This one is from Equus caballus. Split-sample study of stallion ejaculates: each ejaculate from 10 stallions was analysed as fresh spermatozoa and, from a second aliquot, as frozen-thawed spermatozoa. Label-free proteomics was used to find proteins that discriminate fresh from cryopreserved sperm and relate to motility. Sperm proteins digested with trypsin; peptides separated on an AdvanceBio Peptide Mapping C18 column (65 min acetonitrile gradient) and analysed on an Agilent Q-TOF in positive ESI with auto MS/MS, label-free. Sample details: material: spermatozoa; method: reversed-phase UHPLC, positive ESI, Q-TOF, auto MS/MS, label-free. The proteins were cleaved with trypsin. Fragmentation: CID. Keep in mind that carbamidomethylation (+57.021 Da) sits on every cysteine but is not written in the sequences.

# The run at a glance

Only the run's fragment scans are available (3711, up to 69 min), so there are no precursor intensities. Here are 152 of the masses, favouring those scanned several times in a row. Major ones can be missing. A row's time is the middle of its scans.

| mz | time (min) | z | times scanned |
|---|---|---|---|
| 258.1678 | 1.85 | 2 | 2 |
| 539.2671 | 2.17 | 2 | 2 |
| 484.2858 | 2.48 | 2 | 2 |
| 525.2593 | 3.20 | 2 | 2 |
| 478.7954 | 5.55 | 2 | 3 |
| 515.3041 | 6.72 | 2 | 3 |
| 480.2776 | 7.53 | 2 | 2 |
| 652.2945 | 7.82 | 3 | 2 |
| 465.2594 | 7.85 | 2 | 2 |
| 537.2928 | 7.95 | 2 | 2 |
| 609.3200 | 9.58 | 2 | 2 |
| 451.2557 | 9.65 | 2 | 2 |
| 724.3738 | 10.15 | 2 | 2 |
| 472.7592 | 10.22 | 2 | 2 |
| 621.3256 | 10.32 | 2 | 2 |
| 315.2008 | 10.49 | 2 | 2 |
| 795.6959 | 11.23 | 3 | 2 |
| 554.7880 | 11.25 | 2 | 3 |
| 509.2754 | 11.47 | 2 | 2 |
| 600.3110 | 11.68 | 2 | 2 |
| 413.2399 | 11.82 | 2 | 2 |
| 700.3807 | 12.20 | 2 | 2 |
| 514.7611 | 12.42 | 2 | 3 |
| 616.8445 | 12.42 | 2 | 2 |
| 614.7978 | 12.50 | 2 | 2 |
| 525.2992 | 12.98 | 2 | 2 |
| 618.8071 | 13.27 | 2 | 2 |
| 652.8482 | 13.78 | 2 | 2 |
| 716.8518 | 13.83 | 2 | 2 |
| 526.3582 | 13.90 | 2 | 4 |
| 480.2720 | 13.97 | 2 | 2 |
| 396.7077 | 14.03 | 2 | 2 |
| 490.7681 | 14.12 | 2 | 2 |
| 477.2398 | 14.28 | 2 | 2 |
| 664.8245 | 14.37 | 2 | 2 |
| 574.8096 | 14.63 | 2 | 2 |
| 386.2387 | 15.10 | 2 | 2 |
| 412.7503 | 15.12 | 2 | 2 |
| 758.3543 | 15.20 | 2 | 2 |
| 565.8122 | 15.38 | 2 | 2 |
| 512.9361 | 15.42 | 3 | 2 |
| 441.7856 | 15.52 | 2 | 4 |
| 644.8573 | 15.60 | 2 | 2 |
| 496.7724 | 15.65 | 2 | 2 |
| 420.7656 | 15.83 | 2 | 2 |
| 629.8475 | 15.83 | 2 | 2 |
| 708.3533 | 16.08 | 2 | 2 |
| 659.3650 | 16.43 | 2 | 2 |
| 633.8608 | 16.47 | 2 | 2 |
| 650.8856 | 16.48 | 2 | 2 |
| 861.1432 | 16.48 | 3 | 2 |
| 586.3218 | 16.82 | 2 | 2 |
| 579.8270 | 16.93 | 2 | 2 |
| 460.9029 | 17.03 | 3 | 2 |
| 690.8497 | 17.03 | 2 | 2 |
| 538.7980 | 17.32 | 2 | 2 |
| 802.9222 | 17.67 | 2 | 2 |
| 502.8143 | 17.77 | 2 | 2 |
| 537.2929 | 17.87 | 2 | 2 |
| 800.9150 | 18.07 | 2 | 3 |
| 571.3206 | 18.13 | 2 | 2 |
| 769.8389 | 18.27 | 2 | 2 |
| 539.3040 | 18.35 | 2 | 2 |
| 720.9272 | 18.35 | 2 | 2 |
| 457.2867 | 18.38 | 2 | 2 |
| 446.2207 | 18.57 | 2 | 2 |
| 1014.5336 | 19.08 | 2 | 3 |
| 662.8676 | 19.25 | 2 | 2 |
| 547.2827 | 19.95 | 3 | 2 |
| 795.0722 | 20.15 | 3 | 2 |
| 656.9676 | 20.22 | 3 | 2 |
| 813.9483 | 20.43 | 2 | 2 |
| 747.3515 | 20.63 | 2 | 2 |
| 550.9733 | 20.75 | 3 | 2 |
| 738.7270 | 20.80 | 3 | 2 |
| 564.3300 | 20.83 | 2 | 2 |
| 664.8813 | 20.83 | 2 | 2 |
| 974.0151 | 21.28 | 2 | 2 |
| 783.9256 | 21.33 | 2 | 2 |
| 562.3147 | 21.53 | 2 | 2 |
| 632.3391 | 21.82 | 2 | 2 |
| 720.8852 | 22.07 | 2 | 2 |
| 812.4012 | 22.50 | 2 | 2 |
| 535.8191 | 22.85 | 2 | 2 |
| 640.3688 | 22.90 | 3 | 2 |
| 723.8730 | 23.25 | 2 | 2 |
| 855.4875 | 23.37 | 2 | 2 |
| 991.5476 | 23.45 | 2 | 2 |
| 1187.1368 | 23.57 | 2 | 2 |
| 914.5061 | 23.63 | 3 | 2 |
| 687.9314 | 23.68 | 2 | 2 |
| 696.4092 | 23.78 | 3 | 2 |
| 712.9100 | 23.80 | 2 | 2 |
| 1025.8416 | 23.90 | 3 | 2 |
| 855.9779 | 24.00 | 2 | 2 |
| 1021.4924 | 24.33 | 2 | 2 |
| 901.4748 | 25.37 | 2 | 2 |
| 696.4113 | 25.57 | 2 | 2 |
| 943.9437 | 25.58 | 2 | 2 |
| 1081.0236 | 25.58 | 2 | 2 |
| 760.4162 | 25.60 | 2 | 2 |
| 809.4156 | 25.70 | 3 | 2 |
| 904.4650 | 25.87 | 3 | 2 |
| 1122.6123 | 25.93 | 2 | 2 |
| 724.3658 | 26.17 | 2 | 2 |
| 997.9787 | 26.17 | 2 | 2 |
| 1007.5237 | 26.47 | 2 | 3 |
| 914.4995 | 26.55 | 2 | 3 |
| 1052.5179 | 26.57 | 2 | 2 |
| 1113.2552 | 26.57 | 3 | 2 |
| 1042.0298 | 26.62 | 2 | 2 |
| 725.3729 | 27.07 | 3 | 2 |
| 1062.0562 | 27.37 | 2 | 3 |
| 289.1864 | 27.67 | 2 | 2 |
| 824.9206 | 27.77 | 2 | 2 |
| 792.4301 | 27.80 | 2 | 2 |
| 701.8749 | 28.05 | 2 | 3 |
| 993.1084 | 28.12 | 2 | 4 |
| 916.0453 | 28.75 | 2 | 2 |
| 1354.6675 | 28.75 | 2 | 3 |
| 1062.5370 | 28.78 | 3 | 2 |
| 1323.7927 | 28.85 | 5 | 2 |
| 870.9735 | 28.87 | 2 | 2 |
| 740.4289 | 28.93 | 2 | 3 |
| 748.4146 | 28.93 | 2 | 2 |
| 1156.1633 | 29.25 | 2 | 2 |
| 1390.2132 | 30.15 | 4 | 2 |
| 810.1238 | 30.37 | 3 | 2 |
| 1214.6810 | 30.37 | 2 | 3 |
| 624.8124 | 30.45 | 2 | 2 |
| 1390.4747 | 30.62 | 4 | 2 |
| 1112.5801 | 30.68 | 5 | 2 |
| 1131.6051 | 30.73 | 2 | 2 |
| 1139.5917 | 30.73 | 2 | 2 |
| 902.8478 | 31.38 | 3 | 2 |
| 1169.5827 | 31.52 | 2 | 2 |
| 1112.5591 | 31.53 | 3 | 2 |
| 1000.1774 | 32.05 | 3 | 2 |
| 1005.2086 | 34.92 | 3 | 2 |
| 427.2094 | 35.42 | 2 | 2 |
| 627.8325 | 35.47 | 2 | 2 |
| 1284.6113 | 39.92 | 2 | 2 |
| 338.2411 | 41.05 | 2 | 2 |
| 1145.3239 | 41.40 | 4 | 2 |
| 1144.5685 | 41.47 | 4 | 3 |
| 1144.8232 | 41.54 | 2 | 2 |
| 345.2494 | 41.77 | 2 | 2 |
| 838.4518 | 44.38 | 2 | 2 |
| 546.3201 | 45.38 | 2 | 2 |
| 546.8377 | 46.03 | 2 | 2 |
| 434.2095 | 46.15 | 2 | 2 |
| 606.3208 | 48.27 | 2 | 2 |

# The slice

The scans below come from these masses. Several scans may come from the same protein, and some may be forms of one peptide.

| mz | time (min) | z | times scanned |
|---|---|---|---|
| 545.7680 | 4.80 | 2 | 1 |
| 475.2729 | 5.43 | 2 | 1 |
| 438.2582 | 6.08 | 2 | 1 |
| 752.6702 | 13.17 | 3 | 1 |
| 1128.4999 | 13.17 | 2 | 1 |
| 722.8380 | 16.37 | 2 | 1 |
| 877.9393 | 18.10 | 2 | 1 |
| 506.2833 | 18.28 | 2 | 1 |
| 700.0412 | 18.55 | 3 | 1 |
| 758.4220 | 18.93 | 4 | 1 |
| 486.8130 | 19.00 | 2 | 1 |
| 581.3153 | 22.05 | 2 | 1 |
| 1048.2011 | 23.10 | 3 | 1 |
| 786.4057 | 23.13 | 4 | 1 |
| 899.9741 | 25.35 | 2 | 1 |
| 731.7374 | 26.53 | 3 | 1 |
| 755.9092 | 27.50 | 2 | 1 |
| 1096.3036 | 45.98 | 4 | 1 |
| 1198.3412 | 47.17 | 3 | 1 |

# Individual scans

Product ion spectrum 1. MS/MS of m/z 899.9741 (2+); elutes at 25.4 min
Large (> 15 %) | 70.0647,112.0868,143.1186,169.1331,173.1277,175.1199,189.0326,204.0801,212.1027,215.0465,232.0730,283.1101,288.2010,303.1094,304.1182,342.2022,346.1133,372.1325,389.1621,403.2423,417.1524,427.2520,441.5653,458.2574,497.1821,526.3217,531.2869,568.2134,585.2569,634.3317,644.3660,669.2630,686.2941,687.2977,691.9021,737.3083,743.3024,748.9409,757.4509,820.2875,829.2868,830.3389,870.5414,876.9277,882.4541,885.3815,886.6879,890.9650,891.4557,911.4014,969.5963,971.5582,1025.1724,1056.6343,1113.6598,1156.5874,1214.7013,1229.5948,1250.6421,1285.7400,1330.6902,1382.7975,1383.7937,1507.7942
Suggested sequence: ACANPATGSVILLENLR - near certain
From: Phosphoglycerate kinase 2 (PGK2, Q8MIF7)
Peak assignments:
mz,ion
70.06,immonium P
112.09,immonium R-NH3
175.12,y1
204.08,a2
212.10,NP internal
232.07,b2
288.20,y2
303.11,b3
346.11,CAN internal
417.15,b4
497.18,b5-NH3
531.29,y4
568.21,b6-NH3
644.37,y5
669.26,b7-NH3
686.29,b7
691.90,y13²⁺
743.30,b8
757.45,y6
830.34,b9
870.54,y7
890.97,prec-H2O²⁺
891.46,prec-NH3²⁺
911.40,b10-H2O
969.60,y8
1056.63,y9
1113.66,y10
1214.70,y11
1250.64,b13-H2O
1285.74,y12
1382.80,y13
1383.79,y13 isotope

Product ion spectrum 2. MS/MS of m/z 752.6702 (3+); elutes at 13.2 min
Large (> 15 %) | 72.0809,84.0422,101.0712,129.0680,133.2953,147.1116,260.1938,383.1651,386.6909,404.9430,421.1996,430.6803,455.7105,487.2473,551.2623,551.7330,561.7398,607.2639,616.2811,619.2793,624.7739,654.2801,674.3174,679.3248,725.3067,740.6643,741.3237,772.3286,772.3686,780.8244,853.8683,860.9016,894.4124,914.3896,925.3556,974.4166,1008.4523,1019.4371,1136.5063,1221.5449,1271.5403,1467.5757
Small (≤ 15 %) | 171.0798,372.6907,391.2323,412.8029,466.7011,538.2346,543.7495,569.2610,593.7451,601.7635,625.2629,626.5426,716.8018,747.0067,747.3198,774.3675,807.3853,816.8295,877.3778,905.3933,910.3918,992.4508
Suggested sequence: CLRGEGVCSTQNSQQCMLK - near certain
From: Acrosomal vesicle protein 1 (ACRV1, A0A3Q2I040)
Peak assignments:
mz,ion
72.08,immonium V
84.04,immonium E-H2O
101.07,immonium Q
147.11,y1
260.19,y2
386.69,b7²⁺
391.23,y3
466.70,b8²⁺
487.25,b4
551.26,y4
551.73,b10-H2O²⁺
616.28,b5
619.28,y10²⁺
624.77,b11²⁺
654.28,y11-NH3²⁺
679.32,y5
716.80,b13-NH3²⁺
725.31,b13²⁺
772.37,b7
780.82,b14-NH3²⁺
807.39,y6
877.38,y7-NH3
894.41,y7
914.39,b8-H2O
1008.45,y8
1019.44,b9
1136.51,y9
1467.58,y12-NH3

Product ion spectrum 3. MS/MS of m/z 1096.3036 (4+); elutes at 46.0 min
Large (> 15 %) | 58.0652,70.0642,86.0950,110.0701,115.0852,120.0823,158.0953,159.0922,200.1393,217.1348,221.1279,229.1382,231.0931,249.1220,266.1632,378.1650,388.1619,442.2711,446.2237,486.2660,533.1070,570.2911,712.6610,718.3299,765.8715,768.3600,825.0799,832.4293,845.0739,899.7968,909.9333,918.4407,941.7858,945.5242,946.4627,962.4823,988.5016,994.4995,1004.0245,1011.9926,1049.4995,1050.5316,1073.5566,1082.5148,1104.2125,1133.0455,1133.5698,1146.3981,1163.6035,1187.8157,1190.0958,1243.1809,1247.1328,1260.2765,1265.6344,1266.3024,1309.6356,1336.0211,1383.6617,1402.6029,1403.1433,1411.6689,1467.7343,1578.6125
Suggested sequence: TFEPLPFLQFINLGCNLLTELSFGTFQAWHGMQFLHK - very likely
From: LRRC37A/B like protein 1 C-terminal domain-containing protein (LOC100063851, A0A9L0T5T2)
Peak assignments:
mz,ion
70.06,immonium P
86.10,immonium L/I
110.07,immonium H
120.08,immonium F
159.09,immonium W
221.13,a2
249.12,b2
378.17,b3
388.16,CNL internal
486.27,PFLQ internal
570.29,b5-H2O
832.43,b7
945.52,b8
1073.56,b9
1082.51,y18²⁺
1133.05,y19²⁺
1265.63,y32³⁺
1403.14,y24-NH3²⁺
1411.67,y24²⁺

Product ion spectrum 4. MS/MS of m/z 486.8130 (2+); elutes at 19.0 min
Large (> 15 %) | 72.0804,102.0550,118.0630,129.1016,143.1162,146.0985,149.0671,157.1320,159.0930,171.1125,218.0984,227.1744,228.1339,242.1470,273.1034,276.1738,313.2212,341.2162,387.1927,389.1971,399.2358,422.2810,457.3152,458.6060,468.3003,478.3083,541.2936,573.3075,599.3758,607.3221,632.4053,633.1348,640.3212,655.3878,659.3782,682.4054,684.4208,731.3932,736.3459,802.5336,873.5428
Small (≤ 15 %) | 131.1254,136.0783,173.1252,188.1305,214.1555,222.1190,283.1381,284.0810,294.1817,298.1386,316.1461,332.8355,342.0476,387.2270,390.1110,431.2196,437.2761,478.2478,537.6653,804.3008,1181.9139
Suggested sequence: VAGLPLFKK - very likely
From: Phosphoinositide phospholipase C (PLCZ1, A0A0B4KE72)
Peak assignments:
mz,ion
72.08,immonium V
129.10,y1-H2O
143.12,a2
171.11,b2
228.13,b3
242.15,AGL internal
313.22,a4
341.22,b4
422.28,y3
437.28,y8²⁺
478.31,prec-NH3²⁺
632.41,y5
802.53,y7
873.54,y8

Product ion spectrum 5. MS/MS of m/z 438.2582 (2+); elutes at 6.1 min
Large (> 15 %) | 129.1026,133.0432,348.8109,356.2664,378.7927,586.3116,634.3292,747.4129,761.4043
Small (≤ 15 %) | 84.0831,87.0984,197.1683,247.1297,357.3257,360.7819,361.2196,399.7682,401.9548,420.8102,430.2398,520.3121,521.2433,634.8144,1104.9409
Suggested sequence: KILCVSR - very likely
From: Sperm equatorial segment protein 1 (SPESP1, A0A3Q2HFA8)
Peak assignments:
mz,ion
133.04,immonium C(cam)
361.22,y3
521.24,y4
634.33,y5
747.41,y6

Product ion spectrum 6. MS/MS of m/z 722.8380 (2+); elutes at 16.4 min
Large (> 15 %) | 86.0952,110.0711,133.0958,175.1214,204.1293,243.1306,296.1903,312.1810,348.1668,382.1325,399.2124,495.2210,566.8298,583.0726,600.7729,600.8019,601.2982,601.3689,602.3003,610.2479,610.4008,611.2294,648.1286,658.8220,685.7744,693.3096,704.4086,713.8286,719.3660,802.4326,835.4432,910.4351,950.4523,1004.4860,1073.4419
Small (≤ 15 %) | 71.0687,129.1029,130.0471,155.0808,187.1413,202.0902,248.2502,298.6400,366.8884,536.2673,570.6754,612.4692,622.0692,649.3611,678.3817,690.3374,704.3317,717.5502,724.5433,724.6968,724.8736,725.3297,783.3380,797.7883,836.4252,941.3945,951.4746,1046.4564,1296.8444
Suggested sequence: [Acetyl]-SDHIDWLHSHR - near certain
From: A-kinase anchoring protein 4 (AKAP4, F6Y5Z4)
Peak assignments:
mz,ion
86.10,immonium L/I
110.07,immonium H
175.12,y1
312.18,y2
382.13,b3
399.21,y3
495.22,b4
536.27,y4
600.80,y9²⁺
601.30,y9²⁺ isotope
610.25,b5
649.36,y5
713.83,prec-H2O²⁺
835.44,y6
950.45,y7
1046.46,b8

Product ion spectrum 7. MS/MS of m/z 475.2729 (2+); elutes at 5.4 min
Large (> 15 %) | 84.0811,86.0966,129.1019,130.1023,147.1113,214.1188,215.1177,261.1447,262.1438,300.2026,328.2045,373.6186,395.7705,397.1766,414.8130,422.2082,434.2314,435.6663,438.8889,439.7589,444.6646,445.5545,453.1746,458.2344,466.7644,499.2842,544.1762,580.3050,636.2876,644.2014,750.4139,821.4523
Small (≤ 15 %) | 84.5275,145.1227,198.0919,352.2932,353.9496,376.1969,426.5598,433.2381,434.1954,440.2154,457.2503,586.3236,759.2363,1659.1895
Suggested sequence: no peptide assigned

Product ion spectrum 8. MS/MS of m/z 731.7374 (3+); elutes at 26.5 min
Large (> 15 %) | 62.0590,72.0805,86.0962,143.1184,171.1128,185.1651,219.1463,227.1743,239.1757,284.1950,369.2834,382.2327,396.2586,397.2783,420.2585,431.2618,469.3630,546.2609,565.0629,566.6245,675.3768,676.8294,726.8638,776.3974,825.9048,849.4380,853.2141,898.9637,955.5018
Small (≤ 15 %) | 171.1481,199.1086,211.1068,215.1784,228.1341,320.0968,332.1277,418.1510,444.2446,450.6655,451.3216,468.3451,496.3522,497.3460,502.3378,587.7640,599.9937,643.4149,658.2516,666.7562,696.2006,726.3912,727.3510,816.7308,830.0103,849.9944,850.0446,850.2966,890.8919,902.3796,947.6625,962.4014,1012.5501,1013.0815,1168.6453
Suggested sequence: GLLLVFVVDSADHNRLPEAK - very likely
From: ARF like GTPase 9 (ARL9, F6PXG7)
Peak assignments:
mz,ion
72.08,immonium V
86.10,immonium L/I
143.12,a2
171.11,b2
227.17,LL internal
284.20,b3
369.28,a4
397.28,b4
444.24,y4
496.35,b5
643.41,b6
676.83,y12²⁺
849.44,y15²⁺
898.96,y16²⁺
955.50,y17²⁺

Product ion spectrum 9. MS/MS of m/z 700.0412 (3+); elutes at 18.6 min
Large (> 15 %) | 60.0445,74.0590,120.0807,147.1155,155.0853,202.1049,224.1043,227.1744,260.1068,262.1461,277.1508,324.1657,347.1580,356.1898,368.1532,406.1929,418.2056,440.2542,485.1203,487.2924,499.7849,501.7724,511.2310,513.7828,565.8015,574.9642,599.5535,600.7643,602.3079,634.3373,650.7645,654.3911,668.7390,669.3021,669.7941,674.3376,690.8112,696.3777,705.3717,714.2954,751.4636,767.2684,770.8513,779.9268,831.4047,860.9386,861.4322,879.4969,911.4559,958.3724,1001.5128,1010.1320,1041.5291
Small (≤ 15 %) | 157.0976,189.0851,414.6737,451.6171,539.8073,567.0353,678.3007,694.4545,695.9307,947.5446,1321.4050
Suggested sequence: LRAEPALQFAGPSAMAPSRK - very likely
From: Triosephosphate isomerase (TPI1, F6TZS9)
Peak assignments:
mz,ion
60.04,immonium S
74.06,y1²⁺
120.08,immonium F
440.25,b8²⁺
487.29,y4
513.78,b9²⁺
674.34,y13²⁺
696.38,b14-H2O²⁺
705.37,b14²⁺
879.50,b8
1001.51,y10

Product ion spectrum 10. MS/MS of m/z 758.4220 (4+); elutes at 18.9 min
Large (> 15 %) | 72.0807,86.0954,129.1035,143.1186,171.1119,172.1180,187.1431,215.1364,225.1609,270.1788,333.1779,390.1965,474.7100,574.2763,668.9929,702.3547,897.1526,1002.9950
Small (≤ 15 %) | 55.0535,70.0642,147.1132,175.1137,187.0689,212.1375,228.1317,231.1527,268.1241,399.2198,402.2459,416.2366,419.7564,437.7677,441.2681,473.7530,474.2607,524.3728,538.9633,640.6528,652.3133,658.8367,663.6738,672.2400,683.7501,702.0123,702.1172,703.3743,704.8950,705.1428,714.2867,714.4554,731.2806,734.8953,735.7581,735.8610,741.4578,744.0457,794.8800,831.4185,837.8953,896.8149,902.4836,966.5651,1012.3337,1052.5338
Suggested sequence: TLKPGPGAHSPEKVTVTKPCAPIVTFGIK - toss-up
From: Ciliary microtubule associated protein 1A (CIMAP1A, F7E390), if the peptide is right
Peak assignments:
mz,ion
70.06,immonium P
72.08,immonium V
86.10,immonium L/I
147.11,y1
172.12,b3²⁺
187.14,a2
215.14,b2
437.77,y8²⁺
473.75,b10²⁺
896.81,y26³⁺

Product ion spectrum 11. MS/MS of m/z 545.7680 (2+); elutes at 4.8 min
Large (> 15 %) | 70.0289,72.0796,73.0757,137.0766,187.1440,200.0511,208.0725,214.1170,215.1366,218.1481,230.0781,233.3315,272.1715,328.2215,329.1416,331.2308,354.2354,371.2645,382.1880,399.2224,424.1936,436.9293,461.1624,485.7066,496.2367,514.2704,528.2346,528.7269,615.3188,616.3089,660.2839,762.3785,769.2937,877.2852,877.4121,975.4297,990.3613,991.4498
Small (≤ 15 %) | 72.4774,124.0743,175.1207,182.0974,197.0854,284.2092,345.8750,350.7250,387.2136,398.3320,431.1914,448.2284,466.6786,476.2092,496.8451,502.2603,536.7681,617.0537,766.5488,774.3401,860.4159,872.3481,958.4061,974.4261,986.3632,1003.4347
Suggested sequence: VNDFTQNPR - near certain
From: Rhophilin associated tail protein 1 (ROPN1, F6VE27)
Peak assignments:
mz,ion
72.08,immonium V
175.12,y1
214.12,b2
272.17,y2
329.14,b3
476.21,b4
496.24,y8²⁺
514.27,y4
536.77,prec-H2O²⁺
615.32,y5
762.38,y6
877.41,y7
974.43,y8-NH3
975.43,y8-NH3 isotope
991.45,y8

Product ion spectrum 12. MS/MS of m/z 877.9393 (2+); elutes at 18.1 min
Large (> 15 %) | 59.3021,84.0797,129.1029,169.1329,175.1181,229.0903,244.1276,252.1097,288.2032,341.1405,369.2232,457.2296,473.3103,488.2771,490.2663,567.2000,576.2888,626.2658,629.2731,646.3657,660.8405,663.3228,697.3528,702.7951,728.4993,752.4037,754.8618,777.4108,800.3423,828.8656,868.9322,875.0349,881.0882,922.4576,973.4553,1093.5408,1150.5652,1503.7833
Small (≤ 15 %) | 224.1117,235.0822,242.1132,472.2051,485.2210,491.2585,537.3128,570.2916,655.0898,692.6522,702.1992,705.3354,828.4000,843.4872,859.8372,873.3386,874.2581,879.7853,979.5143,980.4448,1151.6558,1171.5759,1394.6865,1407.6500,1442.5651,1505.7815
Suggested sequence: NHPLNSIGPSSVETFR - very likely
From: DnaJ homolog subfamily B member 13 (DNAJB13, F7ADS6)
Peak assignments:
mz,ion
175.12,y1
224.11,a2
235.08,b2-NH3
242.11,GPS internal
252.11,b2
457.23,b9-NH3²⁺
576.29,b5
663.32,b6
752.40,y14²⁺
868.93,prec-H2O²⁺
922.46,y8
1503.78,y14

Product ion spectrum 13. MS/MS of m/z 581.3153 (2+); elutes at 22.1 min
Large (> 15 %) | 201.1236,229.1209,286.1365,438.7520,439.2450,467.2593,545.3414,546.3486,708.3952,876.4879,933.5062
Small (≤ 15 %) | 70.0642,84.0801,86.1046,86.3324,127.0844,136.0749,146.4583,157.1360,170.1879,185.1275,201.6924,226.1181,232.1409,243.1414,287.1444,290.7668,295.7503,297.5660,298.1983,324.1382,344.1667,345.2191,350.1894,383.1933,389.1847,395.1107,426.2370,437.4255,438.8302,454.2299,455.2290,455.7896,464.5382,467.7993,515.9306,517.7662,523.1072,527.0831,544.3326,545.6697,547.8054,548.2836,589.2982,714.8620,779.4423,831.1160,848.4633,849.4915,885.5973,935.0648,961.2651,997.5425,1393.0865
Suggested sequence: DLGPAYSILGR - near certain
From: Ciliary microtubule associated protein 1A (CIMAP1A, F7E390)
Peak assignments:
mz,ion
70.06,immonium P
136.07,immonium Y
201.12,a2
226.12,GPA internal
229.12,b2
232.14,y2
286.14,b3
345.22,y3
383.19,b4
389.18,GPAY internal
426.24,a5
438.75,y8²⁺
454.23,b5
467.26,y9²⁺
545.34,y5
708.40,y6
779.44,y7
876.49,y8
933.51,y9

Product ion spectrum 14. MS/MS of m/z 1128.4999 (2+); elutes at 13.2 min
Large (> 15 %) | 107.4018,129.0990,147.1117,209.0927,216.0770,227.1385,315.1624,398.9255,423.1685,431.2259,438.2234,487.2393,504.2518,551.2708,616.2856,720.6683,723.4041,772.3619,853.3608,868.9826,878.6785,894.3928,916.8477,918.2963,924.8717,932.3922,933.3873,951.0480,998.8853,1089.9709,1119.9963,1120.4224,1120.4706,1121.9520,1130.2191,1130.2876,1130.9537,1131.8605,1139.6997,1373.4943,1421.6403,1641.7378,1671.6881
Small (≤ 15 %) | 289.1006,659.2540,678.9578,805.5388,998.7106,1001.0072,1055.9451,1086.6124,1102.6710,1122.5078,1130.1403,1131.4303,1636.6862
Same neutral mass as scan 2, in a different charge state and at about the same time. Recurring here: that scan's b4, b5, b7, y1, y4 and y7.
Suggested sequence: CLRGEGVCSTQNSQQCMLK - very likely
From: Acrosomal vesicle protein 1 (ACRV1, A0A3Q2I040)
Peak assignments:
mz,ion
147.11,y1
487.24,b4
551.27,y4
616.29,b5
772.36,b7
853.36,b15²⁺
894.39,y7
924.87,b16-NH3²⁺
932.39,b8
933.39,b16²⁺
998.89,b17²⁺
1120.00,prec-NH3²⁺
1120.47,b10

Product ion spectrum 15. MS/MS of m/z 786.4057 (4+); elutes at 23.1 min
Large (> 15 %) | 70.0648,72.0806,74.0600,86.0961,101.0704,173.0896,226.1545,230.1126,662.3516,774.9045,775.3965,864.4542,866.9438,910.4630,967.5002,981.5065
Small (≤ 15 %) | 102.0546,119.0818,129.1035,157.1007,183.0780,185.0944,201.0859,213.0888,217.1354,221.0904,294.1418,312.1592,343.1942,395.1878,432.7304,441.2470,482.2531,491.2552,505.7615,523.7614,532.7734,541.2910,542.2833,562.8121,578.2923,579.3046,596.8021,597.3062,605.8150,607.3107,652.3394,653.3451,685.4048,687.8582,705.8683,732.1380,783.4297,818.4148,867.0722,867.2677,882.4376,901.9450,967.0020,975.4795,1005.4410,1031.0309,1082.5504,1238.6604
Suggested sequence: EAPKPFPDVTQLSPSPDVTSGKPFLTSSGR - very likely
From: Sperm equatorial segment protein 1 (SPESP1, A0A3Q2HFA8)
Peak assignments:
mz,ion
70.06,immonium P
72.08,immonium V
74.06,immonium T
86.10,immonium L/I
101.07,immonium Q
102.05,a1
173.09,a2
183.08,b2-H2O
201.09,b2
213.09,PD internal
226.15,PK internal
230.11,TQ internal
343.19,TQL internal
432.73,y8²⁺
482.25,b9-H2O²⁺
491.26,b9²⁺
532.77,b10-H2O²⁺
578.29,y17³⁺
596.80,b11-H2O²⁺
605.82,b11²⁺
607.31,y18³⁺
652.34,b6-H2O
653.35,b12-H2O²⁺
662.35,b12²⁺
705.87,b13²⁺
774.90,y15²⁺
818.41,y16²⁺
864.45,y8
866.94,y17²⁺
882.44,b8
901.95,y18-NH3²⁺
910.46,y18²⁺
967.00,y19²⁺
967.50,y19²⁺ isotope
981.51,b9
1031.03,y20²⁺
1082.55,b10

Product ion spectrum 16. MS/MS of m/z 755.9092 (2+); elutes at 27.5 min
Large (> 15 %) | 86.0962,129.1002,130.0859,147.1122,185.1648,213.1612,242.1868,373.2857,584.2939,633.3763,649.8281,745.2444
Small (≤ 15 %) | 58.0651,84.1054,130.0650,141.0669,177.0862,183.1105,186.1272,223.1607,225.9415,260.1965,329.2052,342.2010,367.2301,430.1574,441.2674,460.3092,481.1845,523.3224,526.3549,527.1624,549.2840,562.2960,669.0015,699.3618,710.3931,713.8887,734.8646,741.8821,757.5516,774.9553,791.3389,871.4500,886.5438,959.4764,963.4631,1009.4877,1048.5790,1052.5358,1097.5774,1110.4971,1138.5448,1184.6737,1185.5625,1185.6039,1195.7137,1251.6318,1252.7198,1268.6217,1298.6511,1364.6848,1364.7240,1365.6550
Suggested sequence: LVLDLSCEVSLLK with a sodium ion in place of a proton (+21.982 Da) (unlocalised) - very likely
From: Zona pellucida binding protein (ZPBP, A0A3Q2GWC0)
Peak assignments:
mz,ion
86.10,immonium L/I
130.09,y1-NH3
147.11,y1
185.16,a2
213.16,b2
242.19,y2-H2O
260.20,y2
373.29,y3
460.31,y4
584.29,y10-H2O²⁺
649.83,y11²⁺
699.36,y12²⁺
1048.58,y9
1138.54,b10
1185.56,y10
1251.63,b11
1298.65,y11
1364.72,b12

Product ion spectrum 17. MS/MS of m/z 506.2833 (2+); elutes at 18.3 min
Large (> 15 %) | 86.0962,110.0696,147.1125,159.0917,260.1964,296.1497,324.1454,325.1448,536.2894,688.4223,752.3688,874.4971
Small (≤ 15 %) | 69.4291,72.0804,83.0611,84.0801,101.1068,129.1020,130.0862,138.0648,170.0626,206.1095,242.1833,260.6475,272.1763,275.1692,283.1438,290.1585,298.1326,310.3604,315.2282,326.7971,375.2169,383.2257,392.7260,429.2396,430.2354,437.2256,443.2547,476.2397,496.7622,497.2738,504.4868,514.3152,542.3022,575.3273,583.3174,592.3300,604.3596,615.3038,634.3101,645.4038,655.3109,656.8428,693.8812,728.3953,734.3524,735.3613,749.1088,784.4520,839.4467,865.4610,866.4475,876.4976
Suggested sequence: HWLVTDIK - near certain
From: Phosphatidylethanolamine binding protein 4 (PEBP4, A0A9L0T910)
Peak assignments:
mz,ion
72.08,immonium V
84.08,immonium K-NH3
86.10,immonium L/I
101.11,immonium K
110.07,immonium H
129.10,y1-H2O
130.09,y1-NH3
147.11,y1
159.09,immonium W
242.18,y2-H2O
260.20,y2
296.15,a2
324.15,b2
375.22,y3
429.24,y7-NH3²⁺
437.23,b3
497.27,prec-H2O²⁺
536.29,b4
688.42,y6
734.35,b6-H2O
752.37,b6
865.46,b7
874.50,y7

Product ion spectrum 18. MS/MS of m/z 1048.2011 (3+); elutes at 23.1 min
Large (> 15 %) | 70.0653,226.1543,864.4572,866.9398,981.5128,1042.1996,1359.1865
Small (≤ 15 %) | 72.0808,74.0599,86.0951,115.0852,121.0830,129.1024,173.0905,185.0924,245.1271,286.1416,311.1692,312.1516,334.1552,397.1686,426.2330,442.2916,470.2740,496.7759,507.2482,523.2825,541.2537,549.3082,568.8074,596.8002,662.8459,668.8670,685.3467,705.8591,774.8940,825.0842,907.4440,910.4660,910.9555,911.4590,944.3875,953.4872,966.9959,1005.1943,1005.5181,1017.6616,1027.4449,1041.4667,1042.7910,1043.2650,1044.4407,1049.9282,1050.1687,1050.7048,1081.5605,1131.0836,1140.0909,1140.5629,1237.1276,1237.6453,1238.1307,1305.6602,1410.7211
The same neutral mass as scan 15, at another charge and at about the same time. Recurring here: that scan's b9, b13²⁺, y8, y15²⁺, y17²⁺, y18²⁺ and y19²⁺.
Suggested sequence: EAPKPFPDVTQLSPSPDVTSGKPFLTSSGR - near certain
From: Sperm equatorial segment protein 1 (SPESP1, A0A3Q2HFA8)
Peak assignments:
mz,ion
70.07,immonium P
72.08,immonium V
74.06,immonium T
86.10,immonium L/I
173.09,a2
185.09,SP internal
226.15,PK internal
245.13,y5-H2O²⁺
312.15,PDV internal
397.17,PSPD internal
426.23,b4
470.27,PKPF internal
496.78,y9²⁺
507.25,y5
523.28,b5
568.81,y11²⁺
596.80,b11-H2O²⁺
668.87,y13²⁺
705.86,b13²⁺
774.89,y15²⁺
864.46,y8
866.94,y17²⁺
910.47,y18²⁺
953.49,b18²⁺
967.00,y19²⁺
981.51,b9
1005.19,y29³⁺
1042.20,prec-H2O³⁺
1081.56,y21²⁺
1131.08,y22²⁺
1140.09,b22²⁺
1237.13,y24²⁺
1237.65,y12
1305.66,b12-H2O
1359.19,y26²⁺
1410.72,b13

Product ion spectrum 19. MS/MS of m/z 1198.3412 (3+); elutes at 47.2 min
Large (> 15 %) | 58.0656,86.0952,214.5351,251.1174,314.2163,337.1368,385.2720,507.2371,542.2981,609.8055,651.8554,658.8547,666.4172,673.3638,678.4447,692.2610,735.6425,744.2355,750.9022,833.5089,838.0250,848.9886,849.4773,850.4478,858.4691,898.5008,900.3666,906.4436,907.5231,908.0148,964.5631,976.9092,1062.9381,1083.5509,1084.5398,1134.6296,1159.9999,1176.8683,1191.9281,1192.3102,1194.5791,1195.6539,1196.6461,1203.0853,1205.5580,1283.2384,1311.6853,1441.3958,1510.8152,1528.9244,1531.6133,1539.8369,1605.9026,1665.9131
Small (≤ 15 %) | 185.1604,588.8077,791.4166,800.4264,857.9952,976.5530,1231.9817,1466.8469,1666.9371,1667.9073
Suggested sequence: no reliable match

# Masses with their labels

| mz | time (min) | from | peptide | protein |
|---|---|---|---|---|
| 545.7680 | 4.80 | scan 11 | VNDFTQNPR | ROPN1 |
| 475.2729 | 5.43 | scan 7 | unknown | - |
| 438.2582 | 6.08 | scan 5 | KILCVSR | SPESP1 |
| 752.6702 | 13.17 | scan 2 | CLRGEGVCSTQNSQQCMLK | ACRV1 |
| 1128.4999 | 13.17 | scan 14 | CLRGEGVCSTQNSQQCMLK | ACRV1 |
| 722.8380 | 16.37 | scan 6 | [Acetyl]-SDHIDWLHSHR | AKAP4 |
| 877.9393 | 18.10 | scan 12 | NHPLNSIGPSSVETFR | DNAJB13 |
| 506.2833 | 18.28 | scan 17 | HWLVTDIK | PEBP4 |
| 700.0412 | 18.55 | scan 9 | LRAEPALQFAGPSAMAPSRK | TPI1 |
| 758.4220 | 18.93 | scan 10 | TLKPGPGAHSPEKVTVTKPCAPIVTFGIK (uncertain) | CIMAP1A, if the peptide is right |
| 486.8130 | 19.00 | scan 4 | VAGLPLFKK | PLCZ1 |
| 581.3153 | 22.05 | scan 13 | DLGPAYSILGR | CIMAP1A |
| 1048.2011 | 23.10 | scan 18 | EAPKPFPDVTQLSPSPDVTSGKPFLTSSGR | SPESP1 |
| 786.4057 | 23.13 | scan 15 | EAPKPFPDVTQLSPSPDVTSGKPFLTSSGR | SPESP1 |
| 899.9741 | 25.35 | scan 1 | ACANPATGSVILLENLR | PGK2 |
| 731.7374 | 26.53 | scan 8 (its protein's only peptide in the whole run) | GLLLVFVVDSADHNRLPEAK | ARL9 (rests on one peptide) |
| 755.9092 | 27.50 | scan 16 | LVLDLSCEVSLLK and a sodium ion in place of a proton (+21.982 Da), position not fixed by the fragments | ZPBP |
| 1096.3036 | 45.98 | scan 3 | TFEPLPFLQFINLGCNLLTELSFGTFQAWHGMQFLHK | LRRC37A/B like protein 1 C-terminal domain-containing protein (A0A9L0T5T2) |
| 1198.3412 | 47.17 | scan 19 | unknown | - |

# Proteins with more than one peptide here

- Scans 5, 15 and 18: 2 peptides of Sperm equatorial segment protein 1 (SPESP1, A0A3Q2HFA8). These scans cover residues 147-176 and 325-331 of its 355 residues.